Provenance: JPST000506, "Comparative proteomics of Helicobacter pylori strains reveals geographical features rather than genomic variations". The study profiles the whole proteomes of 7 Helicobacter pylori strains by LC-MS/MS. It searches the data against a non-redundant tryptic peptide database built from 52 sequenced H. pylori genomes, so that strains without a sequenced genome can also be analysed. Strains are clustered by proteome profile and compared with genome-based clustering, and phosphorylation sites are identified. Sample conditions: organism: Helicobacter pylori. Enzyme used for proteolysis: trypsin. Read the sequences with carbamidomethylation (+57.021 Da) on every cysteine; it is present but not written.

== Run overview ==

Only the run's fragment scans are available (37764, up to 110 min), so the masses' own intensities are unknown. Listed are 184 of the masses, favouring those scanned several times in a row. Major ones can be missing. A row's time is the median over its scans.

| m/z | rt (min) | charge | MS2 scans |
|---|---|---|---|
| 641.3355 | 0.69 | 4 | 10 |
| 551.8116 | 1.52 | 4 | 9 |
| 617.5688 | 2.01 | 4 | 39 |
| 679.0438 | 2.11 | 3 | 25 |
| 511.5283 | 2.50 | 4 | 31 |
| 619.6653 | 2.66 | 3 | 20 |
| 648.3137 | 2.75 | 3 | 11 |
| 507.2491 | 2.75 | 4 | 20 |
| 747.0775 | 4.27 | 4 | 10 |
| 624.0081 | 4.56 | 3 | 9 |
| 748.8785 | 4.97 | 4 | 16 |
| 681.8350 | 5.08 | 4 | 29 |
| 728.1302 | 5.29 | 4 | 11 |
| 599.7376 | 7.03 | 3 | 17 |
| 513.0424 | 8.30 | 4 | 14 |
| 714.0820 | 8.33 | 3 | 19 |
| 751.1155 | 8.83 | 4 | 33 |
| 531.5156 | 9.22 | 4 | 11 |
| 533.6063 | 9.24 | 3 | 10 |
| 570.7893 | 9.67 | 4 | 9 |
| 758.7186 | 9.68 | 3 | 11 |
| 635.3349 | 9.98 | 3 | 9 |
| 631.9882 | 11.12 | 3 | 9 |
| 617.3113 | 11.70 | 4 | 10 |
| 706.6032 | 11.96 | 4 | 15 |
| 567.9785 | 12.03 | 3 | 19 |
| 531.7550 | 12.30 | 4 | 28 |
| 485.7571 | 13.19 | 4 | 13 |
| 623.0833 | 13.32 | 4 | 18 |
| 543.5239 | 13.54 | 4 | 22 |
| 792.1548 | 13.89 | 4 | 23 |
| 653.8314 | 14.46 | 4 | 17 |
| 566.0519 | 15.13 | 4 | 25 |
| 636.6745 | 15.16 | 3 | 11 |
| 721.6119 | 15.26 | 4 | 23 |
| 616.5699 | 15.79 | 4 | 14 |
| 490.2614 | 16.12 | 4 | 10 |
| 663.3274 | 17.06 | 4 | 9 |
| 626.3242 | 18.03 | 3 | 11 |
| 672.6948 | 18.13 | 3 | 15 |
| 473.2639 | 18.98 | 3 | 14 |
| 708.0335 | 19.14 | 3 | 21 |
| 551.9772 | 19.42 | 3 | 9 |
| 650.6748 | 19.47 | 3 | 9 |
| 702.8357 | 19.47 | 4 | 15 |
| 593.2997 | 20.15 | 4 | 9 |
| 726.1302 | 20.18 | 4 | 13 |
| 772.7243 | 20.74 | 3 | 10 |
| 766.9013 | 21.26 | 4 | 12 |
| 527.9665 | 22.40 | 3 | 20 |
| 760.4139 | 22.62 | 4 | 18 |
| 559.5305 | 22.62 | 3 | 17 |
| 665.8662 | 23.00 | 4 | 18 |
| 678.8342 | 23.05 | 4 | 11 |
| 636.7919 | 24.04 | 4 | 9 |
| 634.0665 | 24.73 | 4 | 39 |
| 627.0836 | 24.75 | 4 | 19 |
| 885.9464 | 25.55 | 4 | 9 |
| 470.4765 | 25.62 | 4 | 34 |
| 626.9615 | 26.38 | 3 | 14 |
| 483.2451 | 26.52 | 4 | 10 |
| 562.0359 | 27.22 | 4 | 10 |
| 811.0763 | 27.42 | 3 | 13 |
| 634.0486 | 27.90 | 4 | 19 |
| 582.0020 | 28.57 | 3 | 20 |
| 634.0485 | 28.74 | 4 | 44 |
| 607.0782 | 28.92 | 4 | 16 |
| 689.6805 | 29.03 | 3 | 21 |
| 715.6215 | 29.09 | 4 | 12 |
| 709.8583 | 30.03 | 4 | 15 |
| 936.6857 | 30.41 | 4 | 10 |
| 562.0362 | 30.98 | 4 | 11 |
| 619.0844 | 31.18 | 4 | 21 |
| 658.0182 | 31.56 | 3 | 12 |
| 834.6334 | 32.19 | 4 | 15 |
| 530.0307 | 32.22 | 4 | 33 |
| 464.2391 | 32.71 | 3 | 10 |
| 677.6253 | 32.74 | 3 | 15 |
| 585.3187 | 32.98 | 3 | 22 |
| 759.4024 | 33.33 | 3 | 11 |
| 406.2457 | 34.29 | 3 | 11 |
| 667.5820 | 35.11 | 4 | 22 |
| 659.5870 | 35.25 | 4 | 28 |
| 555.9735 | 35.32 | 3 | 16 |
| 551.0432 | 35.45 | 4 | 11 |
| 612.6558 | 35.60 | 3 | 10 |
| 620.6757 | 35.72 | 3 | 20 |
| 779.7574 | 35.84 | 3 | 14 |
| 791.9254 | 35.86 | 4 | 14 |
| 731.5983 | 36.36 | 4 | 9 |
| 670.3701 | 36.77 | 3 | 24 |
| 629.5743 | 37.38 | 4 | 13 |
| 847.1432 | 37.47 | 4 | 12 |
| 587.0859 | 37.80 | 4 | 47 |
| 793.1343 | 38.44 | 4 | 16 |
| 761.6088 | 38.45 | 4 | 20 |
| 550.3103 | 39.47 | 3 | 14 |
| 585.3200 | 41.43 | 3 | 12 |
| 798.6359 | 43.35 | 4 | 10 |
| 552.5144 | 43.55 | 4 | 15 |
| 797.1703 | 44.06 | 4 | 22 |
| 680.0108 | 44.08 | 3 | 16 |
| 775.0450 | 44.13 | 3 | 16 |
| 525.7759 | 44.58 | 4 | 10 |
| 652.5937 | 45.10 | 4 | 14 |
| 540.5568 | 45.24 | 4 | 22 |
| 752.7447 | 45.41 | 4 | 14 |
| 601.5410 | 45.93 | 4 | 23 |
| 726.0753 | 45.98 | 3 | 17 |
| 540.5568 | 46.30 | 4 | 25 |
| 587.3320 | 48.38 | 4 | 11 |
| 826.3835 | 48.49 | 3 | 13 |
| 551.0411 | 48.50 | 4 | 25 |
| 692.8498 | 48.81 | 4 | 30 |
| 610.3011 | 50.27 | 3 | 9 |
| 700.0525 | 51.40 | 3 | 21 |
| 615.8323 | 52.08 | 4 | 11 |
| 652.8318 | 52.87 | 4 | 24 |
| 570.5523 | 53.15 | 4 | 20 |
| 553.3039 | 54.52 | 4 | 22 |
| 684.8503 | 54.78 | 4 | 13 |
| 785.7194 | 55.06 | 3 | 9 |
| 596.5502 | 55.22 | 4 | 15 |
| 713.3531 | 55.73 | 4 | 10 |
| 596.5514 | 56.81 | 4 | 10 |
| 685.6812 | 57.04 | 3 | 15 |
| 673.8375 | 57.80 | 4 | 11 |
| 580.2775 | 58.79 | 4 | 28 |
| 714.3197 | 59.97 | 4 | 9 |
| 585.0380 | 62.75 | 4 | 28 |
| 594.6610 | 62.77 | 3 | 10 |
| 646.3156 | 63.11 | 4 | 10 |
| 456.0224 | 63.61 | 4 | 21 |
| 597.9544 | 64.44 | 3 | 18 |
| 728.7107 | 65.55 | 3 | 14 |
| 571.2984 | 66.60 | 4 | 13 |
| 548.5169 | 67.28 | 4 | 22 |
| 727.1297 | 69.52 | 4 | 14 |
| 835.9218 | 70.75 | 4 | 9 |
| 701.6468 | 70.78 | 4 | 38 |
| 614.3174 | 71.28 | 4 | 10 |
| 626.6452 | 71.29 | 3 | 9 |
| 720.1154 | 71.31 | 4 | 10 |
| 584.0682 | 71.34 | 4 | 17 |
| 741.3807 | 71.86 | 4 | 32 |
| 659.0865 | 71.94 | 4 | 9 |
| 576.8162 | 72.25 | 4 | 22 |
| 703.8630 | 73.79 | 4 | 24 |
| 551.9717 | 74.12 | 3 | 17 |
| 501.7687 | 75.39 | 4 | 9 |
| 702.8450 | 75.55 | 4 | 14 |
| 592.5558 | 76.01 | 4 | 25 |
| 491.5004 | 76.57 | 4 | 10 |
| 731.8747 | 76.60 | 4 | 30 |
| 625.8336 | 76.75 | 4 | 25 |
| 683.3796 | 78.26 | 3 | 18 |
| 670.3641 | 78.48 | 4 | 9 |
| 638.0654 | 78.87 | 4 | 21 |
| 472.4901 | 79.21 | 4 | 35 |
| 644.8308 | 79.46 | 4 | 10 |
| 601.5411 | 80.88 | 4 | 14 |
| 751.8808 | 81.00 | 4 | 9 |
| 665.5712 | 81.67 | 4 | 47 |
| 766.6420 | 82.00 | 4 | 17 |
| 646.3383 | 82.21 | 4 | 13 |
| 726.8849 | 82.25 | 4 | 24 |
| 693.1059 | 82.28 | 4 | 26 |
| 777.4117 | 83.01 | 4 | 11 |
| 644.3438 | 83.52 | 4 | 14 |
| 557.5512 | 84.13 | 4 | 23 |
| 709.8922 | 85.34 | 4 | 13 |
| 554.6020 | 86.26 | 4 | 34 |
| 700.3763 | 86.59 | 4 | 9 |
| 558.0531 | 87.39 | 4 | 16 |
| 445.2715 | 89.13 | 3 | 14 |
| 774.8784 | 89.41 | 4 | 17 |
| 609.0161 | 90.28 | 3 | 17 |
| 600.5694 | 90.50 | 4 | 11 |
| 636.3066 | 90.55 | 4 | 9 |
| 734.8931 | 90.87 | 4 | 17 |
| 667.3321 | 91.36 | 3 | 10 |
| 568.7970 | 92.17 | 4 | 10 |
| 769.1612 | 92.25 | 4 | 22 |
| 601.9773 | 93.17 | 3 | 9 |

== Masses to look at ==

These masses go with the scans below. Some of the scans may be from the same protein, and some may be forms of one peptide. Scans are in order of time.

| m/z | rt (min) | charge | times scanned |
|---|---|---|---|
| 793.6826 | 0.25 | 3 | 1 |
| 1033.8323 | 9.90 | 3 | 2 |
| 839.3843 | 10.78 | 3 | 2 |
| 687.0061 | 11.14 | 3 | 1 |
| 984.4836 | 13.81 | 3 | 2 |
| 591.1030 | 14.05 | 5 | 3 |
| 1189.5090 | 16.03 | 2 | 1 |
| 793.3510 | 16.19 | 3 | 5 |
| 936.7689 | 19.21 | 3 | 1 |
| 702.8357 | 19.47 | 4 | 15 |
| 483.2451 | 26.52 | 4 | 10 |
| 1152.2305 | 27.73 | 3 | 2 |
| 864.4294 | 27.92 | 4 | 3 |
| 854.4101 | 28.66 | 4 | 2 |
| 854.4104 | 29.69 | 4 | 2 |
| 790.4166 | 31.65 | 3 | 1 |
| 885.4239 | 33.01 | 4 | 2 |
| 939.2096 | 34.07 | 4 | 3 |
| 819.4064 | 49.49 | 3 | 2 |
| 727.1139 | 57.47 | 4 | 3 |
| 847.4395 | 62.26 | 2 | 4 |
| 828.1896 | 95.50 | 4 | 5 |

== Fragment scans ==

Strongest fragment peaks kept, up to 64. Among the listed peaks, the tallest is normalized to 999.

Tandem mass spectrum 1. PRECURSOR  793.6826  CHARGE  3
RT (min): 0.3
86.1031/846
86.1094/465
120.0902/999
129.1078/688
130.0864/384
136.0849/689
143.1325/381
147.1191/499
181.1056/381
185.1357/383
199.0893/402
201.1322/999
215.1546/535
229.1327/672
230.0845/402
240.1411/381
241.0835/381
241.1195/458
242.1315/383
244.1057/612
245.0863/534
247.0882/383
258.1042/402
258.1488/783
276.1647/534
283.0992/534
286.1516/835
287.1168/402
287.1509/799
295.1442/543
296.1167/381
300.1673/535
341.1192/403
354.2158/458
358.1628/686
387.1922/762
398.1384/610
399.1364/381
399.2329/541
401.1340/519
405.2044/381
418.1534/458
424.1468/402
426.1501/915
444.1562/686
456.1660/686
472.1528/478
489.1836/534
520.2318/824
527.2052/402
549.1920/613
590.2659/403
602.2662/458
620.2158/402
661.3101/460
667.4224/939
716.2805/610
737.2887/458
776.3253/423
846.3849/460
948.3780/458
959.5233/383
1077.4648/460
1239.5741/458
Interpreted peaks: no assignments
Suggested sequence: not identified

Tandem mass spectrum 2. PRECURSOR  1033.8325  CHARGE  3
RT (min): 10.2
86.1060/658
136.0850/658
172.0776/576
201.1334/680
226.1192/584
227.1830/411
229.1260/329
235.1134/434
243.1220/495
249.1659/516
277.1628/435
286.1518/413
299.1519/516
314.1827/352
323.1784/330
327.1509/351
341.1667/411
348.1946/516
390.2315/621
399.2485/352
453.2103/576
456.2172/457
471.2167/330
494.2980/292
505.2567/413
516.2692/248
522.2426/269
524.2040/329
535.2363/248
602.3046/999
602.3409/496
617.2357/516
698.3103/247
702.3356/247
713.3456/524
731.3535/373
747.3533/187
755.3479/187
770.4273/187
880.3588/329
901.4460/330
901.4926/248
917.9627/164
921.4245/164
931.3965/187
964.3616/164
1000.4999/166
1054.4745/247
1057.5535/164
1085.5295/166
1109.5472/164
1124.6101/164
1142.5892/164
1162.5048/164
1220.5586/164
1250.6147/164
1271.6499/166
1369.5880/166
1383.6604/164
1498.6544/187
Interpreted peaks: 390.2315 = y3 +KDK, 505.2567 = y4 +D, 602.3046 = y5 +P, 731.3535 = y6 +E, 901.4460 = y8 +GI, 1142.5892 = y10 +QL, 921.4245 = y16++, 471.2167 = b5, 747.3533 = b7 +YI, 713.3456 = y6-H2O, 1124.6101 = y10-H2O, 453.2103 = b5-H2O
Suggested sequence: GNVEAYILLGDIYYSGNDQLGIEPDKDK
Est. probability: 60%
Other contenders: GNVEAYIILGDIYYSGNDQLGIEPDKDK 30%
Protein: beta-lactamase (hp1117, A5JGH9)

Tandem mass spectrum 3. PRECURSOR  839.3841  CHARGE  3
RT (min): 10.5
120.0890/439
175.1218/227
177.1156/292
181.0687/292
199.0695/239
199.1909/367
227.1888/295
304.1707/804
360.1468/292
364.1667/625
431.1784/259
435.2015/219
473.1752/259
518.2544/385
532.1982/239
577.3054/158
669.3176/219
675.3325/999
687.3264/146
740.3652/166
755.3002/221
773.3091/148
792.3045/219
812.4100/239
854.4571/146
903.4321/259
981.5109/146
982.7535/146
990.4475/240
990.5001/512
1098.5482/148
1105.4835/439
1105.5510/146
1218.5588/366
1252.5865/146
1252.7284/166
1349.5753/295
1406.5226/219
Interpreted peaks: 175.1218 = y1 +R, 903.4321 = y8, 990.4475 = y9 +S, 1105.4835 = y10 +D, 1218.5588 = y11 +I, 1349.5753 = y12 +M, 773.3091 = y7-NH3
Suggested sequence: LLEDEGFESFMIDSLDGAQDER
Est. probability: 90%
Protein: a variant or close relative of NAD kinase (ppnK, A0A238GWK8)

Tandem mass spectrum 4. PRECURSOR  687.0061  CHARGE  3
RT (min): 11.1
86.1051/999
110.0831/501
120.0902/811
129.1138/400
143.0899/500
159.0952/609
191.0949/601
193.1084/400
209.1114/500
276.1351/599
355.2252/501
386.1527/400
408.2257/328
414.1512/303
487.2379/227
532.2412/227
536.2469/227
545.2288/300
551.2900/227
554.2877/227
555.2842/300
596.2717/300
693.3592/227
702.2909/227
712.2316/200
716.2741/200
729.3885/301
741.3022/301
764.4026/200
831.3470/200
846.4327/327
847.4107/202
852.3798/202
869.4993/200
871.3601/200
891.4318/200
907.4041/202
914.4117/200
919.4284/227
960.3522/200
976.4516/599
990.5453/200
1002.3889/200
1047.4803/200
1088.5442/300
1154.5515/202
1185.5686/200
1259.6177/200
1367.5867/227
Interpreted peaks: no assignments
Suggested sequence: not identified

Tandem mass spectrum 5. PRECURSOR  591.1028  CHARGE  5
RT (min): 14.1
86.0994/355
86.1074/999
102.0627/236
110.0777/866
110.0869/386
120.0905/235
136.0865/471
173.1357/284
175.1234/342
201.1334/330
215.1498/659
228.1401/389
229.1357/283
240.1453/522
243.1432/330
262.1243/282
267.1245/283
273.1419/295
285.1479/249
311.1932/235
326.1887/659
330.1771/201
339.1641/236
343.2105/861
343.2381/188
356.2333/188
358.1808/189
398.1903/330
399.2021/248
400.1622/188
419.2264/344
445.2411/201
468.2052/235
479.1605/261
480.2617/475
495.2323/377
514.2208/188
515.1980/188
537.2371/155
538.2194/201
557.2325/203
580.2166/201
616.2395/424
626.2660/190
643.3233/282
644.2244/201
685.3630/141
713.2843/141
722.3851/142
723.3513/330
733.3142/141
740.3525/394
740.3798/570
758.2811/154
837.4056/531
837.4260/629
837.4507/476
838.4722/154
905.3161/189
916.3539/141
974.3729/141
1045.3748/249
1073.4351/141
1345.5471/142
Interpreted peaks: 343.2105 = y3 +PAR, 480.2617 = y4 +H, 643.3233 = y5 +Y, 740.3798 = y6 +P, 837.4260 = y7 +P, 419.2264 = y7++, 723.3513 = y6-NH3, 495.2323 = int PPYH
Suggested sequence: LEIGSLVEDDFHNFSALNLPPYHPAR
Est. probability: 55%
Protein: Phenylalanine--tRNA ligase alpha subunit (pheS, P56146), if the peptide is right

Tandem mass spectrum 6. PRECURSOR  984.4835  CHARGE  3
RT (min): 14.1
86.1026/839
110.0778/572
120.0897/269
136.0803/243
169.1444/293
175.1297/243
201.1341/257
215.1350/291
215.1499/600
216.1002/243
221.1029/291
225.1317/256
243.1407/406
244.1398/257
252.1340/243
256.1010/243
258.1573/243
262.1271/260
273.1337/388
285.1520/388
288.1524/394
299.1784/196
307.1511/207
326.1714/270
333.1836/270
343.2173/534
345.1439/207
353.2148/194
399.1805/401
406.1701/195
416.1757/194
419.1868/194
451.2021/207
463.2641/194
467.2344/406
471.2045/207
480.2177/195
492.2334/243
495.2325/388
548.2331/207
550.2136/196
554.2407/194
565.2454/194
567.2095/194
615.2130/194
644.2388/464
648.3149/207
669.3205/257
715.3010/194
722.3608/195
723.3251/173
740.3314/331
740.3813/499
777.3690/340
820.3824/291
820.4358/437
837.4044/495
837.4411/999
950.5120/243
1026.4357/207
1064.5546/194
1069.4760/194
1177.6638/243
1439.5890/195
Interpreted peaks: 740.3813 = y6, 837.4411 = y7 +P, 950.5120 = y8 +L, 1064.5546 = y9 +N, 1177.6638 = y10 +L, 669.3205 = b12-H2O++, 215.1350 = a2
Suggested sequence: LEIGSLVEDDFHNFSALNLPPYHPAR
Est. probability: 60%
Protein: Phenylalanine--tRNA ligase alpha subunit (pheS, P56146), if the peptide is right

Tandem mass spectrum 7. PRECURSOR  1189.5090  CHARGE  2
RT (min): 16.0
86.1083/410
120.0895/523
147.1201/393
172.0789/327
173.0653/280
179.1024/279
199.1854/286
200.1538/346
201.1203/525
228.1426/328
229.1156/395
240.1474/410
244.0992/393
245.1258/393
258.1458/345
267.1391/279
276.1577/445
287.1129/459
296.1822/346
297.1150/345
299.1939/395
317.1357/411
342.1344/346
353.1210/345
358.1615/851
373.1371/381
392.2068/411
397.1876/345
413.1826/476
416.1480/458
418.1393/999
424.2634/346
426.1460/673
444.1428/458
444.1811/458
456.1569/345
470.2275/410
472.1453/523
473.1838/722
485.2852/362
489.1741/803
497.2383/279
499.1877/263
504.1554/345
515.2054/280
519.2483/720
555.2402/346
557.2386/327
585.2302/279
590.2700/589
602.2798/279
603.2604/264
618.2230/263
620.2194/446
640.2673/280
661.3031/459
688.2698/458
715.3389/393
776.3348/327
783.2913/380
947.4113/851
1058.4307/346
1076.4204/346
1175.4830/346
Interpreted peaks: 276.1577 = y2 +EK, 519.2483 = y4 +NE, 590.2700 = y5 +A, 661.3031 = y6 +A, 776.3348 = y7 +D, 947.4113 = y9 +GN, 418.1393 = b4, 620.2194 = b6 +MA, 258.1458 = y2-H2O, 1058.4307 = y10-H2O, 358.1615 = int LED, 373.1371 = int NEE
Suggested sequence: MDGNMAILEDIVEGNDAANEEK
Est. probability: 90%
Protein: a variant or close relative of Neuraminyllactose-binding hemagglutinin (HPATCC43504_01196, A0AAD1G3T1)

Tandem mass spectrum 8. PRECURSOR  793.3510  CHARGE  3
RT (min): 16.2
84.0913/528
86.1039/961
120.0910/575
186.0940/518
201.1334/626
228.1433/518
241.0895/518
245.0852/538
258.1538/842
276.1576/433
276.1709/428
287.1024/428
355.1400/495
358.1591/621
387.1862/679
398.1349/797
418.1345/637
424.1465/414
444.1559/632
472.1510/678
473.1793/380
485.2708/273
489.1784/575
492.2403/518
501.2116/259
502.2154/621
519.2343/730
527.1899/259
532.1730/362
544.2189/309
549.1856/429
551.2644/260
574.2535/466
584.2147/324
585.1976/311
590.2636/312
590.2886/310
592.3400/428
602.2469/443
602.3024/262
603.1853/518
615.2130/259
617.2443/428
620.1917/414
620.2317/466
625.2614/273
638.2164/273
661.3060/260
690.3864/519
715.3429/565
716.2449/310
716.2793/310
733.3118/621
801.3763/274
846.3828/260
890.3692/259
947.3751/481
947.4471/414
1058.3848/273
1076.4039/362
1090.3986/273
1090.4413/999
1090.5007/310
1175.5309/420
Same neutral mass as scan 7, at another charge and at about the same time. Recurring here: that scan's b4, y2 and y6.
Interpreted peaks: 276.1576 = y2 +EK, 519.2343 = y4 +NE, 590.2886 = y5 +A, 661.3060 = y6 +A, 890.3692 = y8 +ND, 1175.5309 = y11 +VEG, 418.1345 = b4, 549.1856 = b5 +M, 733.3118 = b7 +AI, 846.3828 = b8 +L, 1090.4413 = b10 +ED, 387.1862 = y3-H2O, 502.2154 = y4-NH3, 603.1853 = b6-NH3, 716.2793 = b7-NH3, 358.1591 = int LED
Suggested sequence: MDGNMAILEDIVEGNDAANEEK
Est. probability: 99%
Protein: a variant or close relative of Neuraminyllactose-binding hemagglutinin (HPATCC43504_01196, A0AAD1G3T1)

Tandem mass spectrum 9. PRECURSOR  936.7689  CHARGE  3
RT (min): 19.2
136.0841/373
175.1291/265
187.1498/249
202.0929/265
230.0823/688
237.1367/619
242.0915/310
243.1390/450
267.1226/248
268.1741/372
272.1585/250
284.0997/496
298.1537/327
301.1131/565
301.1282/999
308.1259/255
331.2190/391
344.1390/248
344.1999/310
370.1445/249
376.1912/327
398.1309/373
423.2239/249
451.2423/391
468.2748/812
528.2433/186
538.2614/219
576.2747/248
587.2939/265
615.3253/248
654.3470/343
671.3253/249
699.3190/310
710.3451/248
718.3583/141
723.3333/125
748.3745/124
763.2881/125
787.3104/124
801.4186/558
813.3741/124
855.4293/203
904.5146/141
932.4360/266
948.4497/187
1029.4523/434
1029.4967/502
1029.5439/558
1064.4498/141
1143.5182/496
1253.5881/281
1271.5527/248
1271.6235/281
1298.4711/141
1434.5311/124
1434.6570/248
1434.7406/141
Interpreted peaks: 468.2748 = y4, 654.3470 = y5 +W, 801.4186 = y6 +F, 1029.4967 = y8 +PM, 1271.6235 = y10 +QN, 1434.6570 = y11 +Y, 301.1131 = b3 +NDA, 528.2433 = b5 +NL, 451.2423 = y4-NH3, 398.1309 = b4-NH3, 710.3451 = b7-H2O, 272.1585 = int SLA
Suggested sequence: NDANLSLATIEMTYQNPMFWHVGR
Est. probability: 90%
Protein: DNA replication regulator family protein (HG562_06025, A0AAE4W849)

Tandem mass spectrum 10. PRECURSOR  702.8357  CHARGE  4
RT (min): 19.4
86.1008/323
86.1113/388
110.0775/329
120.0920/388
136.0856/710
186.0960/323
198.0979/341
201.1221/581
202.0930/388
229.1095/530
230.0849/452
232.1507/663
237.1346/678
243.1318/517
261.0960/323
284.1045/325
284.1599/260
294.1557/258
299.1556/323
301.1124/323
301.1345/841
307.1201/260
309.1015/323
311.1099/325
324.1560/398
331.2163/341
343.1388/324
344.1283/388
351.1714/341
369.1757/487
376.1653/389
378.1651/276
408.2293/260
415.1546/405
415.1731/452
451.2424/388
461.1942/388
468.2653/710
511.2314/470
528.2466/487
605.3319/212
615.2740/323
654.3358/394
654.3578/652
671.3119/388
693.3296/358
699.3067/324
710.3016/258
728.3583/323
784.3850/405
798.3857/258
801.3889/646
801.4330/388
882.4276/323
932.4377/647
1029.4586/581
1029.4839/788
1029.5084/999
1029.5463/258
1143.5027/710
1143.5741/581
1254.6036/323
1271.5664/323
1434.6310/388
The same neutral mass as scan 9, at another charge and at about the same time. Shared peaks include that scan's b3, b5, y4, y5 and y8.
Interpreted peaks: 468.2653 = y4, 654.3578 = y5 +W, 932.4377 = y7 +MF, 1029.5084 = y8 +P, 1143.5741 = y9 +N, 1254.6036 = y21++, 301.1124 = b3 +NDA, 415.1546 = b4 +N, 528.2466 = b5 +L, 615.2740 = b6 +S, 728.3583 = b7 +L, 451.2424 = y4-NH3, 784.3850 = y6-NH3, 882.4276 = b9-H2O, 294.1557 = int HVG, 699.3067 = int PMFWH
Suggested sequence: NDANLSLATIEMTYQNPMFWHVGR
Est. probability: 90%
Protein: DNA replication regulator family protein (HG562_06025, A0AAE4W849)

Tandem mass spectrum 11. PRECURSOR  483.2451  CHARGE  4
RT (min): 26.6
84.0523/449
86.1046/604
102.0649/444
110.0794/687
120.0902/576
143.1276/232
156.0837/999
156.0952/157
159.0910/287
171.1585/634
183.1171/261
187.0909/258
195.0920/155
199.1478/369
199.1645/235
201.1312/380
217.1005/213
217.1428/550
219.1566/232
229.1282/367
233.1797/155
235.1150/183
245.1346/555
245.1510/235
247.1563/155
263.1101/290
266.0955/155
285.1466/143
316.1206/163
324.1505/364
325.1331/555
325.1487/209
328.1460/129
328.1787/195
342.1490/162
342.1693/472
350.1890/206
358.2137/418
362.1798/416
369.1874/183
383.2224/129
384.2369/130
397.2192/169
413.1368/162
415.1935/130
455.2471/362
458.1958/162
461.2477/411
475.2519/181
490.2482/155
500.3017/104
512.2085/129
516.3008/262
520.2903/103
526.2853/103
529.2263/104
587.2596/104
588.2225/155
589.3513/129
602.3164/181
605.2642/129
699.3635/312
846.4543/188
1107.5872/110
Interpreted peaks: 455.2471 = y3 +LWH, 602.3164 = y4 +F, 699.3635 = y5 +P, 350.1890 = y5++, 199.1478 = b2 +VV, 461.2477 = b4 +FD, 324.1505 = y2-H2O, 159.0910 = imm W
Suggested sequence: VVFDLNDAEVEPFLWH
Est. probability: 90%
Protein: a variant or close relative of ABC transporter substrate-binding protein (HG562_07875, A0AAE7TS00)

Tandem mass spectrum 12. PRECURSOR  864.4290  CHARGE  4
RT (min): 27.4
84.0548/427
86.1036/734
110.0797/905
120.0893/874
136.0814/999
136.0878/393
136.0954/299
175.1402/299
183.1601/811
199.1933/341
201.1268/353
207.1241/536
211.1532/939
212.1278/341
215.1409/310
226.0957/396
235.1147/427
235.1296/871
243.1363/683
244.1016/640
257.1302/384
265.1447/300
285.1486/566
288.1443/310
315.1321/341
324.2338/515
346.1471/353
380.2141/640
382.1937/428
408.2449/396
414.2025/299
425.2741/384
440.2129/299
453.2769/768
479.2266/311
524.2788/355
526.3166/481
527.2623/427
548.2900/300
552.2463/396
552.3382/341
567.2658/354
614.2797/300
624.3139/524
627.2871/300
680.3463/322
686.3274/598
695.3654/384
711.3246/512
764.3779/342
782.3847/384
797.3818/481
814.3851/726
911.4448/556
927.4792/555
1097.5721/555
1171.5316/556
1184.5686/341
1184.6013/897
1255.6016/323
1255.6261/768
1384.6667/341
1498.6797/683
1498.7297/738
Interpreted peaks: 1498.7297 = y13, 782.3847 = b7, 1171.5316 = b10 +FQN, 288.1443 = b3-H2O, 548.2900 = b5-H2O, 764.3779 = b7-H2O, 911.4448 = b8-H2O
Suggested sequence: APHFLESFQNYAPLLEVNETSGLLQCAHLR
Est. probability: 40%
Other contenders: APHFLESFQNYAPLLEANEESGLLQCAHLR 20%
Protein: a variant or close relative of DUF5644 domain-containing protein (AM496_07460, A0ABD4B3V3), if the peptide is right

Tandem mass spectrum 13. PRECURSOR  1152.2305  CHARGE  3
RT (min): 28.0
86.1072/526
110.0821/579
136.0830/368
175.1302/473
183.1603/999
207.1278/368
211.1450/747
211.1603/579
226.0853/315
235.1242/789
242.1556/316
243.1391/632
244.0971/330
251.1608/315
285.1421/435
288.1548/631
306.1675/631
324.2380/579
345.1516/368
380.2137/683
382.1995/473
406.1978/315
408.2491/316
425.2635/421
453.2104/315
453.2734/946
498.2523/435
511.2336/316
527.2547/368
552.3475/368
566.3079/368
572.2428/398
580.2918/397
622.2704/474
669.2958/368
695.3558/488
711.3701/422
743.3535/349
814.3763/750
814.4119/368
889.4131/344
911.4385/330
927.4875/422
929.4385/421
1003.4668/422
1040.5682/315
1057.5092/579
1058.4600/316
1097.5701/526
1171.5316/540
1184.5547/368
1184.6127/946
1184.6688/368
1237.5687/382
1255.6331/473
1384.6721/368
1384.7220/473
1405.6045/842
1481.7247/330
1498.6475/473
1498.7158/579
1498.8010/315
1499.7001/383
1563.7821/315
Interpreted peaks: 425.2635 = y3 +HLR, 566.3079 = b5, 695.3558 = b6 +E, 929.4385 = b8 +SF, 1057.5092 = b9 +Q, 1171.5316 = b10 +N, 911.4385 = b8-H2O, 743.3535 = b13-NH3++
Suggested sequence: APHFLESFQNYAPLLEANEESGLLQCAHLR
Est. probability: 40%
Other contenders: APHFLESFQNYAPLLEVNETSGLLQCAHLR 20%

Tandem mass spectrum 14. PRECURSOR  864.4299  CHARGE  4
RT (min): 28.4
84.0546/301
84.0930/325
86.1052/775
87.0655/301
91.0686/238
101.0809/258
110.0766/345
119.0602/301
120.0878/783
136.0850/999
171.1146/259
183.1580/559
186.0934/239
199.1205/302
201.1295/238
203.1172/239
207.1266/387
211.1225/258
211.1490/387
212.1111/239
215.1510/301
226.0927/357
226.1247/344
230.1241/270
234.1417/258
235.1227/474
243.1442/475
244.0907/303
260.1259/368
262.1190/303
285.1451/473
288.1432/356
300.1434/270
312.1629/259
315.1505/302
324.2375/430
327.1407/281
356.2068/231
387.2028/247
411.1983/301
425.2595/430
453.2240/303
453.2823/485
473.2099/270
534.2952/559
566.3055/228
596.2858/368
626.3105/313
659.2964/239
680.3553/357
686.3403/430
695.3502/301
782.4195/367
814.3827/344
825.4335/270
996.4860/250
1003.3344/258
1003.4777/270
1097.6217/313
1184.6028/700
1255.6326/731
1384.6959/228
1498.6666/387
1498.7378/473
Interpreted peaks: 425.2595 = y3 +HLR, 534.2952 = y9++, 1384.6959 = y12 +ETS, 1498.7378 = y13 +N, 453.2240 = b4, 566.3055 = b5 +L, 695.3502 = b6 +E, 288.1432 = b3-H2O, 659.2964 = b11-NH3++
Suggested sequence: APHFLESFQNYAPLLEVNETSGLLQCAHLR
Est. probability: 90%
Protein: a variant or close relative of DUF5644 domain-containing protein (AM496_07460, A0ABD4B3V3)

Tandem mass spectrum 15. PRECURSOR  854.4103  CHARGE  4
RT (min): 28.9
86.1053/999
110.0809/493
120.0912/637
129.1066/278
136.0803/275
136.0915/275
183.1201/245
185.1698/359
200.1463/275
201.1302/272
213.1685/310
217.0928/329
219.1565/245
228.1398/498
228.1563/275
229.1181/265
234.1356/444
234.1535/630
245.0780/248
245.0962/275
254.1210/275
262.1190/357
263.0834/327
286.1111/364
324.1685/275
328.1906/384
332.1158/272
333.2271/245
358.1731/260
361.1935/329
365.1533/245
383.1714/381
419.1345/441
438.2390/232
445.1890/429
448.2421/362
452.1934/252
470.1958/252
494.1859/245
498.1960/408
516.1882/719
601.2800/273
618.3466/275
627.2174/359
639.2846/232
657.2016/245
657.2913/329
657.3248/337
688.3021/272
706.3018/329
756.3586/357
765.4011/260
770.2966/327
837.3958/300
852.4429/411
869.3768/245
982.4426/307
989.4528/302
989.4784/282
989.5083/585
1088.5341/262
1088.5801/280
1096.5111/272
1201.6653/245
Interpreted peaks: no assignments
Suggested sequence: not identified

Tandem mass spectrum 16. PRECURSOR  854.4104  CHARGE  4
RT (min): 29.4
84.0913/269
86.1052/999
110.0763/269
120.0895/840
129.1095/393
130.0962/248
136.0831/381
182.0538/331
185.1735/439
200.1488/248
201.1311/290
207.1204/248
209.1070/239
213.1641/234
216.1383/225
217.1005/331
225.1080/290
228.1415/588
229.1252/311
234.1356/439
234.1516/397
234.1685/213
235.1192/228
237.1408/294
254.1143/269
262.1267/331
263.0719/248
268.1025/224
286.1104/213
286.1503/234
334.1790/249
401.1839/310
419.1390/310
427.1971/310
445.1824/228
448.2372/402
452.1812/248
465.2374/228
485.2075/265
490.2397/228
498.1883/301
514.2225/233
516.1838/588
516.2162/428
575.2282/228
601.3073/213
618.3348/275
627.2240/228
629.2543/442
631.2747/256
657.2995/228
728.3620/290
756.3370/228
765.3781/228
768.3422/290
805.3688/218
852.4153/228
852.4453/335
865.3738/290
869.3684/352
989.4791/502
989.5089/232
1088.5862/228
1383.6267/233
Interpreted peaks: no assignments
Suggested sequence: no confident match

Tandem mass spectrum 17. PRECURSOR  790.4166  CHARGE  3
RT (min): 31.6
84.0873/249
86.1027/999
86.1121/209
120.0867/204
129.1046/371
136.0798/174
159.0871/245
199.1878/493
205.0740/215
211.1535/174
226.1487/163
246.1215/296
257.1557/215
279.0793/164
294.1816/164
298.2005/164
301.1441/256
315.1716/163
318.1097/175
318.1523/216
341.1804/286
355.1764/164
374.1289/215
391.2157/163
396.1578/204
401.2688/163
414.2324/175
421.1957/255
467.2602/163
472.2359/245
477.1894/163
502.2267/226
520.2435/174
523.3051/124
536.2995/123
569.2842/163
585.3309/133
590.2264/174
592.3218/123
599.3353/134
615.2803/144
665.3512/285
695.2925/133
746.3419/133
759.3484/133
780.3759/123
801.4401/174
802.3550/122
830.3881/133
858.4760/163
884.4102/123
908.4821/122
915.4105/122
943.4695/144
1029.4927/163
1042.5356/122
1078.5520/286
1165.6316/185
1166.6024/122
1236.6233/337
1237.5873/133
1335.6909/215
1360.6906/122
Interpreted peaks: 294.1816 = y2 +FK, 536.2995 = y4 +EL, 665.3512 = y5 +E, 780.3759 = y6 +D, 908.4821 = y7 +K, 1237.5873 = y11, 884.4102 = y16-NH3++
Suggested sequence: LISASLM(ox)MGLVASGNKDEELFK
Est. probability: 40%
Other contenders: LISASLMM(ox)GLVASGNKDEELFK 40%
Protein: Geranyl transferase (AA977_04390, A0A1A9HCQ6), if the peptide is right

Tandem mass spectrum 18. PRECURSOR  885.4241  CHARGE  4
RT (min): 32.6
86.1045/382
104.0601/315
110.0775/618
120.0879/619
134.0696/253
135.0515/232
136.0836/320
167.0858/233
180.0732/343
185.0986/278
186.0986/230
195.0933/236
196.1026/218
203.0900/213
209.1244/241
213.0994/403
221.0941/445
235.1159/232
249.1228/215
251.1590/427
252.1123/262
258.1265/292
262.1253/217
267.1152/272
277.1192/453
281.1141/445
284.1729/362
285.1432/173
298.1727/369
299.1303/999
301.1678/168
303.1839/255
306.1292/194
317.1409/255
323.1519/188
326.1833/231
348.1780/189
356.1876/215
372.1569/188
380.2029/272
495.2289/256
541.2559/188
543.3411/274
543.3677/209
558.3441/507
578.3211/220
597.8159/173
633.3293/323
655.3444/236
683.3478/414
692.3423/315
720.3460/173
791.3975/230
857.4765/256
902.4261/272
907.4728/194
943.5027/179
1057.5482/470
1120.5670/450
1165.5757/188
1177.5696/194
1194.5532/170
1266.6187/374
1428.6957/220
Interpreted peaks: 543.3411 = y5, 857.4765 = y8 +ANE, 277.1192 = b2 +FE, 683.3478 = b6, 943.5027 = b8 +FI, 1057.5482 = b9 +N, 597.8159 = b10++ +H, 633.3293 = b11++ +A, 1428.6957 = b12 +Y, 902.4261 = b15++ +YPD, 1177.5696 = b10-NH3, 249.1228 = a2
Suggested sequence: FEVVAHFINHAYYPDLVMAGEMFANEPSVIK
Est. probability: 90%
Protein: Nickel-dependent hydrogenase large subunit (F7218_07490, A0A7K1P1Y1)

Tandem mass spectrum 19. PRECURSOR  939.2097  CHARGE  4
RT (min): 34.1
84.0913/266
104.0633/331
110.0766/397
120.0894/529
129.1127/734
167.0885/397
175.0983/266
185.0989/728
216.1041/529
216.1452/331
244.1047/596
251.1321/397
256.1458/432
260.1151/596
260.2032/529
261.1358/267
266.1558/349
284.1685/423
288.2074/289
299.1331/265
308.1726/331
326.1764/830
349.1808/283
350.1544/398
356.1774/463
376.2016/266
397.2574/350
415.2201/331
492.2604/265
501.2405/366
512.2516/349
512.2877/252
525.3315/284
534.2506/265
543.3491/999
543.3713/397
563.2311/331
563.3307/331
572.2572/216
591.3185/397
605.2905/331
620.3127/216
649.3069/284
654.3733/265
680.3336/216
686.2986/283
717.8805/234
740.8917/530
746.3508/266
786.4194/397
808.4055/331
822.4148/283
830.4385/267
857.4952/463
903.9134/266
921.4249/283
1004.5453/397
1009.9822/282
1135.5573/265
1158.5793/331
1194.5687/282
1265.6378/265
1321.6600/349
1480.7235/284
Relative to scan 18, the neutral mass is about 215.14 Da heavier. The peaks in common include scan 18's y5. Shifted by that mass, divided by the ion's charge: scan 18's b11++ to 740.8917 (b13++ here), b15++ to 1009.9822 (b17++ here).
Interpreted peaks: 543.3491 = y5, 1004.5453 = y9, 1321.6600 = y12 +GEM, 591.3185 = b5, 349.1808 = b9+++, 740.8917 = b13++, 822.4148 = b14++ +Y, 1009.9822 = b17++ +YPD, 525.3315 = y5-H2O, 654.3733 = y6-H2O
Suggested sequence: SKFEVVAHFINHAYYPDLVMAGEMFANEPSVIK
Est. probability: 90%
Protein: Nickel-dependent hydrogenase large subunit (F7218_07490, A0A7K1P1Y1)

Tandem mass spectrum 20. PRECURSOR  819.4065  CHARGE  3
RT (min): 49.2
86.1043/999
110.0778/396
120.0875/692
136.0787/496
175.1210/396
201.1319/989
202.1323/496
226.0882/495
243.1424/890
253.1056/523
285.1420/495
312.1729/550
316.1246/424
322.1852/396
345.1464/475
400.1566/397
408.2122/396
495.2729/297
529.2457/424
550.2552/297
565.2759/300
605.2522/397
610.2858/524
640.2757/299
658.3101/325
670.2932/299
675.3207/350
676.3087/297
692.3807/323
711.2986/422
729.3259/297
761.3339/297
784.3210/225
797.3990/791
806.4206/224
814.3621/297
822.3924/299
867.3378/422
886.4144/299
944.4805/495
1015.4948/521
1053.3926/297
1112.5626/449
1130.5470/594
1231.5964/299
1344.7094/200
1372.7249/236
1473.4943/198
Interpreted peaks: 175.1210 = y1 +R, 322.1852 = y2 +F, 944.4805 = y8, 1130.5470 = y10 +DA, 1231.5964 = y11 +T, 1112.5626 = b10, 692.3807 = y6-H2O
Suggested sequence: IEVIVDDDNVITDAFSSSTLFR
Est. probability: 90%
Protein: Nickel-dependent hydrogenase large subunit (F7218_07490, A0A7K1P1Y1)

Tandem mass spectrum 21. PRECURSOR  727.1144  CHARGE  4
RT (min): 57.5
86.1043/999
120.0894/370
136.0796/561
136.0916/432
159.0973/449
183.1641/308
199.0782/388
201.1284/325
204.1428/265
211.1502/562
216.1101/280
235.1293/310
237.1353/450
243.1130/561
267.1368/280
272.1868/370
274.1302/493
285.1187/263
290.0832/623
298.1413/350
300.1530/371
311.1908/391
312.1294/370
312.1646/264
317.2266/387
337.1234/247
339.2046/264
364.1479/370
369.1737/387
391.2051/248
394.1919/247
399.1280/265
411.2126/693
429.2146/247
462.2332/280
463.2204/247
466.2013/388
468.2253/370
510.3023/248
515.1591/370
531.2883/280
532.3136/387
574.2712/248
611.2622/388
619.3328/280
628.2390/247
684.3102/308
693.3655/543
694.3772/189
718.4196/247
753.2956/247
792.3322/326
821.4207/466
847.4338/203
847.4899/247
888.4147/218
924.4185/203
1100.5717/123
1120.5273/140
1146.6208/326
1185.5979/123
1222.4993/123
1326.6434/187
Interpreted peaks: 317.2266 = y3 +LGK, 532.3136 = y5 +TN, 619.3328 = y6 +S, 718.4196 = y7 +V, 1146.6208 = y10 +WIE, 243.1130 = b2 +NQ, 429.2146 = b4 +SV, 312.1294 = b3-H2O, 888.4147 = b8-NH3, 136.0796 = imm Y
Suggested sequence: NQSVAYEILCENQPLWIEVSTNLGK
Est. probability: 90%
Protein: Periplasmic protein (HGK51_03995, A0ABD7CCL4)

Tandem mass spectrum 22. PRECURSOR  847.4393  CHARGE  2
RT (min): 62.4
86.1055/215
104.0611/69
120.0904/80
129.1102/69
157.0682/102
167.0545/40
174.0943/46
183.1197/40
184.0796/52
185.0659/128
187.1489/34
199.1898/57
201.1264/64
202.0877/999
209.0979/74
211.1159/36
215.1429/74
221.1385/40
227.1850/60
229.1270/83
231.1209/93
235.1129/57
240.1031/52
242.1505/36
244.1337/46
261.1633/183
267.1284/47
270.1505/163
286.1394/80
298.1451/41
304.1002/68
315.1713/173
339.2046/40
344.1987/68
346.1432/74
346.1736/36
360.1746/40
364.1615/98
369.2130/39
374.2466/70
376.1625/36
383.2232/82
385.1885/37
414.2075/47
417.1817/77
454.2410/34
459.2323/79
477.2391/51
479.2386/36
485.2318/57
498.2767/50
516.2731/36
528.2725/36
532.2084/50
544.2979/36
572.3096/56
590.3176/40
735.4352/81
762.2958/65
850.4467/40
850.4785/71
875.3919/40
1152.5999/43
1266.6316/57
Interpreted peaks: 374.2466 = y3 +VQK, 477.2391 = b4, 459.2323 = b4-H2O, 572.3096 = b5-H2O
Suggested sequence: KANYLEEPDFIVQK
Est. probability: 35%
Protein: a variant or close relative of site-specific DNA-methyltransferase (adenine-specific) (hsdM_1, A0AAD1D9M5), if the peptide is right

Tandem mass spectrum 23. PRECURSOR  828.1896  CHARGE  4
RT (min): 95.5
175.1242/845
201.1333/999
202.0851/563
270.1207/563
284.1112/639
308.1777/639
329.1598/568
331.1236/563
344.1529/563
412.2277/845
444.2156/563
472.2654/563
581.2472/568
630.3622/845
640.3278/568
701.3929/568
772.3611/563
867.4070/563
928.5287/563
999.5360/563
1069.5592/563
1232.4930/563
Interpreted peaks: 630.3622 = y6, 701.3929 = y7 +A, 928.5287 = y9 +LN, 202.0851 = b2 +SN, 331.1236 = b3 +E, 444.2156 = b4 +I
Suggested sequence: SNEITQVISLIDDIAEQTNLLALNAAIEAAR
Est. probability: 60%
Protein: Hemolysin (F7218_05725, A0A1Q2RUL0), if the peptide is right

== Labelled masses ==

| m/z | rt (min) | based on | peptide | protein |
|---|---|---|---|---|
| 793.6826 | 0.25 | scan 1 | unknown | - |
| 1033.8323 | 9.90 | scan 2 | GNVEAYILLGDIYYSGNDQLGIEPDKDK (I or L uncertain) | beta-lactamase (A5JGH9) |
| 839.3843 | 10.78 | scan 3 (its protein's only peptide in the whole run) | LLEDEGFESFMIDSLDGAQDER | a variant or close relative of ppnK (rests on one peptide) |
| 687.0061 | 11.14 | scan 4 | unknown | - |
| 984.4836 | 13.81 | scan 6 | LEIGSLVEDDFHNFSALNLPPYHPAR (uncertain) | pheS, if the peptide is right |
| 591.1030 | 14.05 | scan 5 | LEIGSLVEDDFHNFSALNLPPYHPAR (uncertain) | pheS, if the peptide is right |
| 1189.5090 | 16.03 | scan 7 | MDGNMAILEDIVEGNDAANEEK | a variant or close relative of Neuraminyllactose-binding hemagglutinin (A0AAD1G3T1) |
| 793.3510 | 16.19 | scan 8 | MDGNMAILEDIVEGNDAANEEK | a variant or close relative of Neuraminyllactose-binding hemagglutinin (A0AAD1G3T1) |
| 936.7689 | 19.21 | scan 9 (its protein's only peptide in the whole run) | NDANLSLATIEMTYQNPMFWHVGR | DNA replication regulator family protein (A0AAE4W849) (rests on one peptide) |
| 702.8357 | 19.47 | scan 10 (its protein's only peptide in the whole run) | NDANLSLATIEMTYQNPMFWHVGR | DNA replication regulator family protein (A0AAE4W849) (rests on one peptide) |
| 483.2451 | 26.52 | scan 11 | VVFDLNDAEVEPFLWH | a variant or close relative of ABC transporter substrate-binding protein (A0AAE7TS00) |
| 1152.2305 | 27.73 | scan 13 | APHFLESFQNYAPLLEANEESGLLQCAHLR (only a guess) | - |
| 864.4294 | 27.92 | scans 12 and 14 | APHFLESFQNYAPLLEVNETSGLLQCAHLR | a variant or close relative of DUF5644 domain-containing protein (A0ABD4B3V3) |
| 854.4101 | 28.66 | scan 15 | unknown | - |
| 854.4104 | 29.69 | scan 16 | unknown | - |
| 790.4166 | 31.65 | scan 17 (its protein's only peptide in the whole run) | LISASLM(ox)MGLVASGNKDEELFK (only a guess) | Geranyl transferase (A0A1A9HCQ6), if the peptide is right (rests on one peptide) |
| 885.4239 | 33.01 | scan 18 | FEVVAHFINHAYYPDLVMAGEMFANEPSVIK | Nickel-dependent hydrogenase large subunit (A0A7K1P1Y1) |
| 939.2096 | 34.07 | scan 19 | SKFEVVAHFINHAYYPDLVMAGEMFANEPSVIK | Nickel-dependent hydrogenase large subunit (A0A7K1P1Y1) |
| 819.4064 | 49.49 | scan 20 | IEVIVDDDNVITDAFSSSTLFR | Nickel-dependent hydrogenase large subunit (A0A7K1P1Y1) |
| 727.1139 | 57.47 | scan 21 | NQSVAYEILCENQPLWIEVSTNLGK | Periplasmic protein (A0ABD7CCL4) |
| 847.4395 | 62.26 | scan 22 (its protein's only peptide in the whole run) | KANYLEEPDFIVQK (only a guess) | a variant or close relative of site-specific DNA-methyltransferase (adenine-specific) (A0AAD1D9M5), if the peptide is right (rests on one peptide) |
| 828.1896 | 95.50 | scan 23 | SNEITQVISLIDDIAEQTNLLALNAAIEAAR (uncertain) | Hemolysin (A0A1Q2RUL0), if the peptide is right |

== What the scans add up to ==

- Scans 18, 19 and 20: 3 peptides of Nickel-dependent hydrogenase large subunit (F7218_07490, A0A7K1P1Y1). These scans cover residues 19-40 and 242-274 of its 578 residues.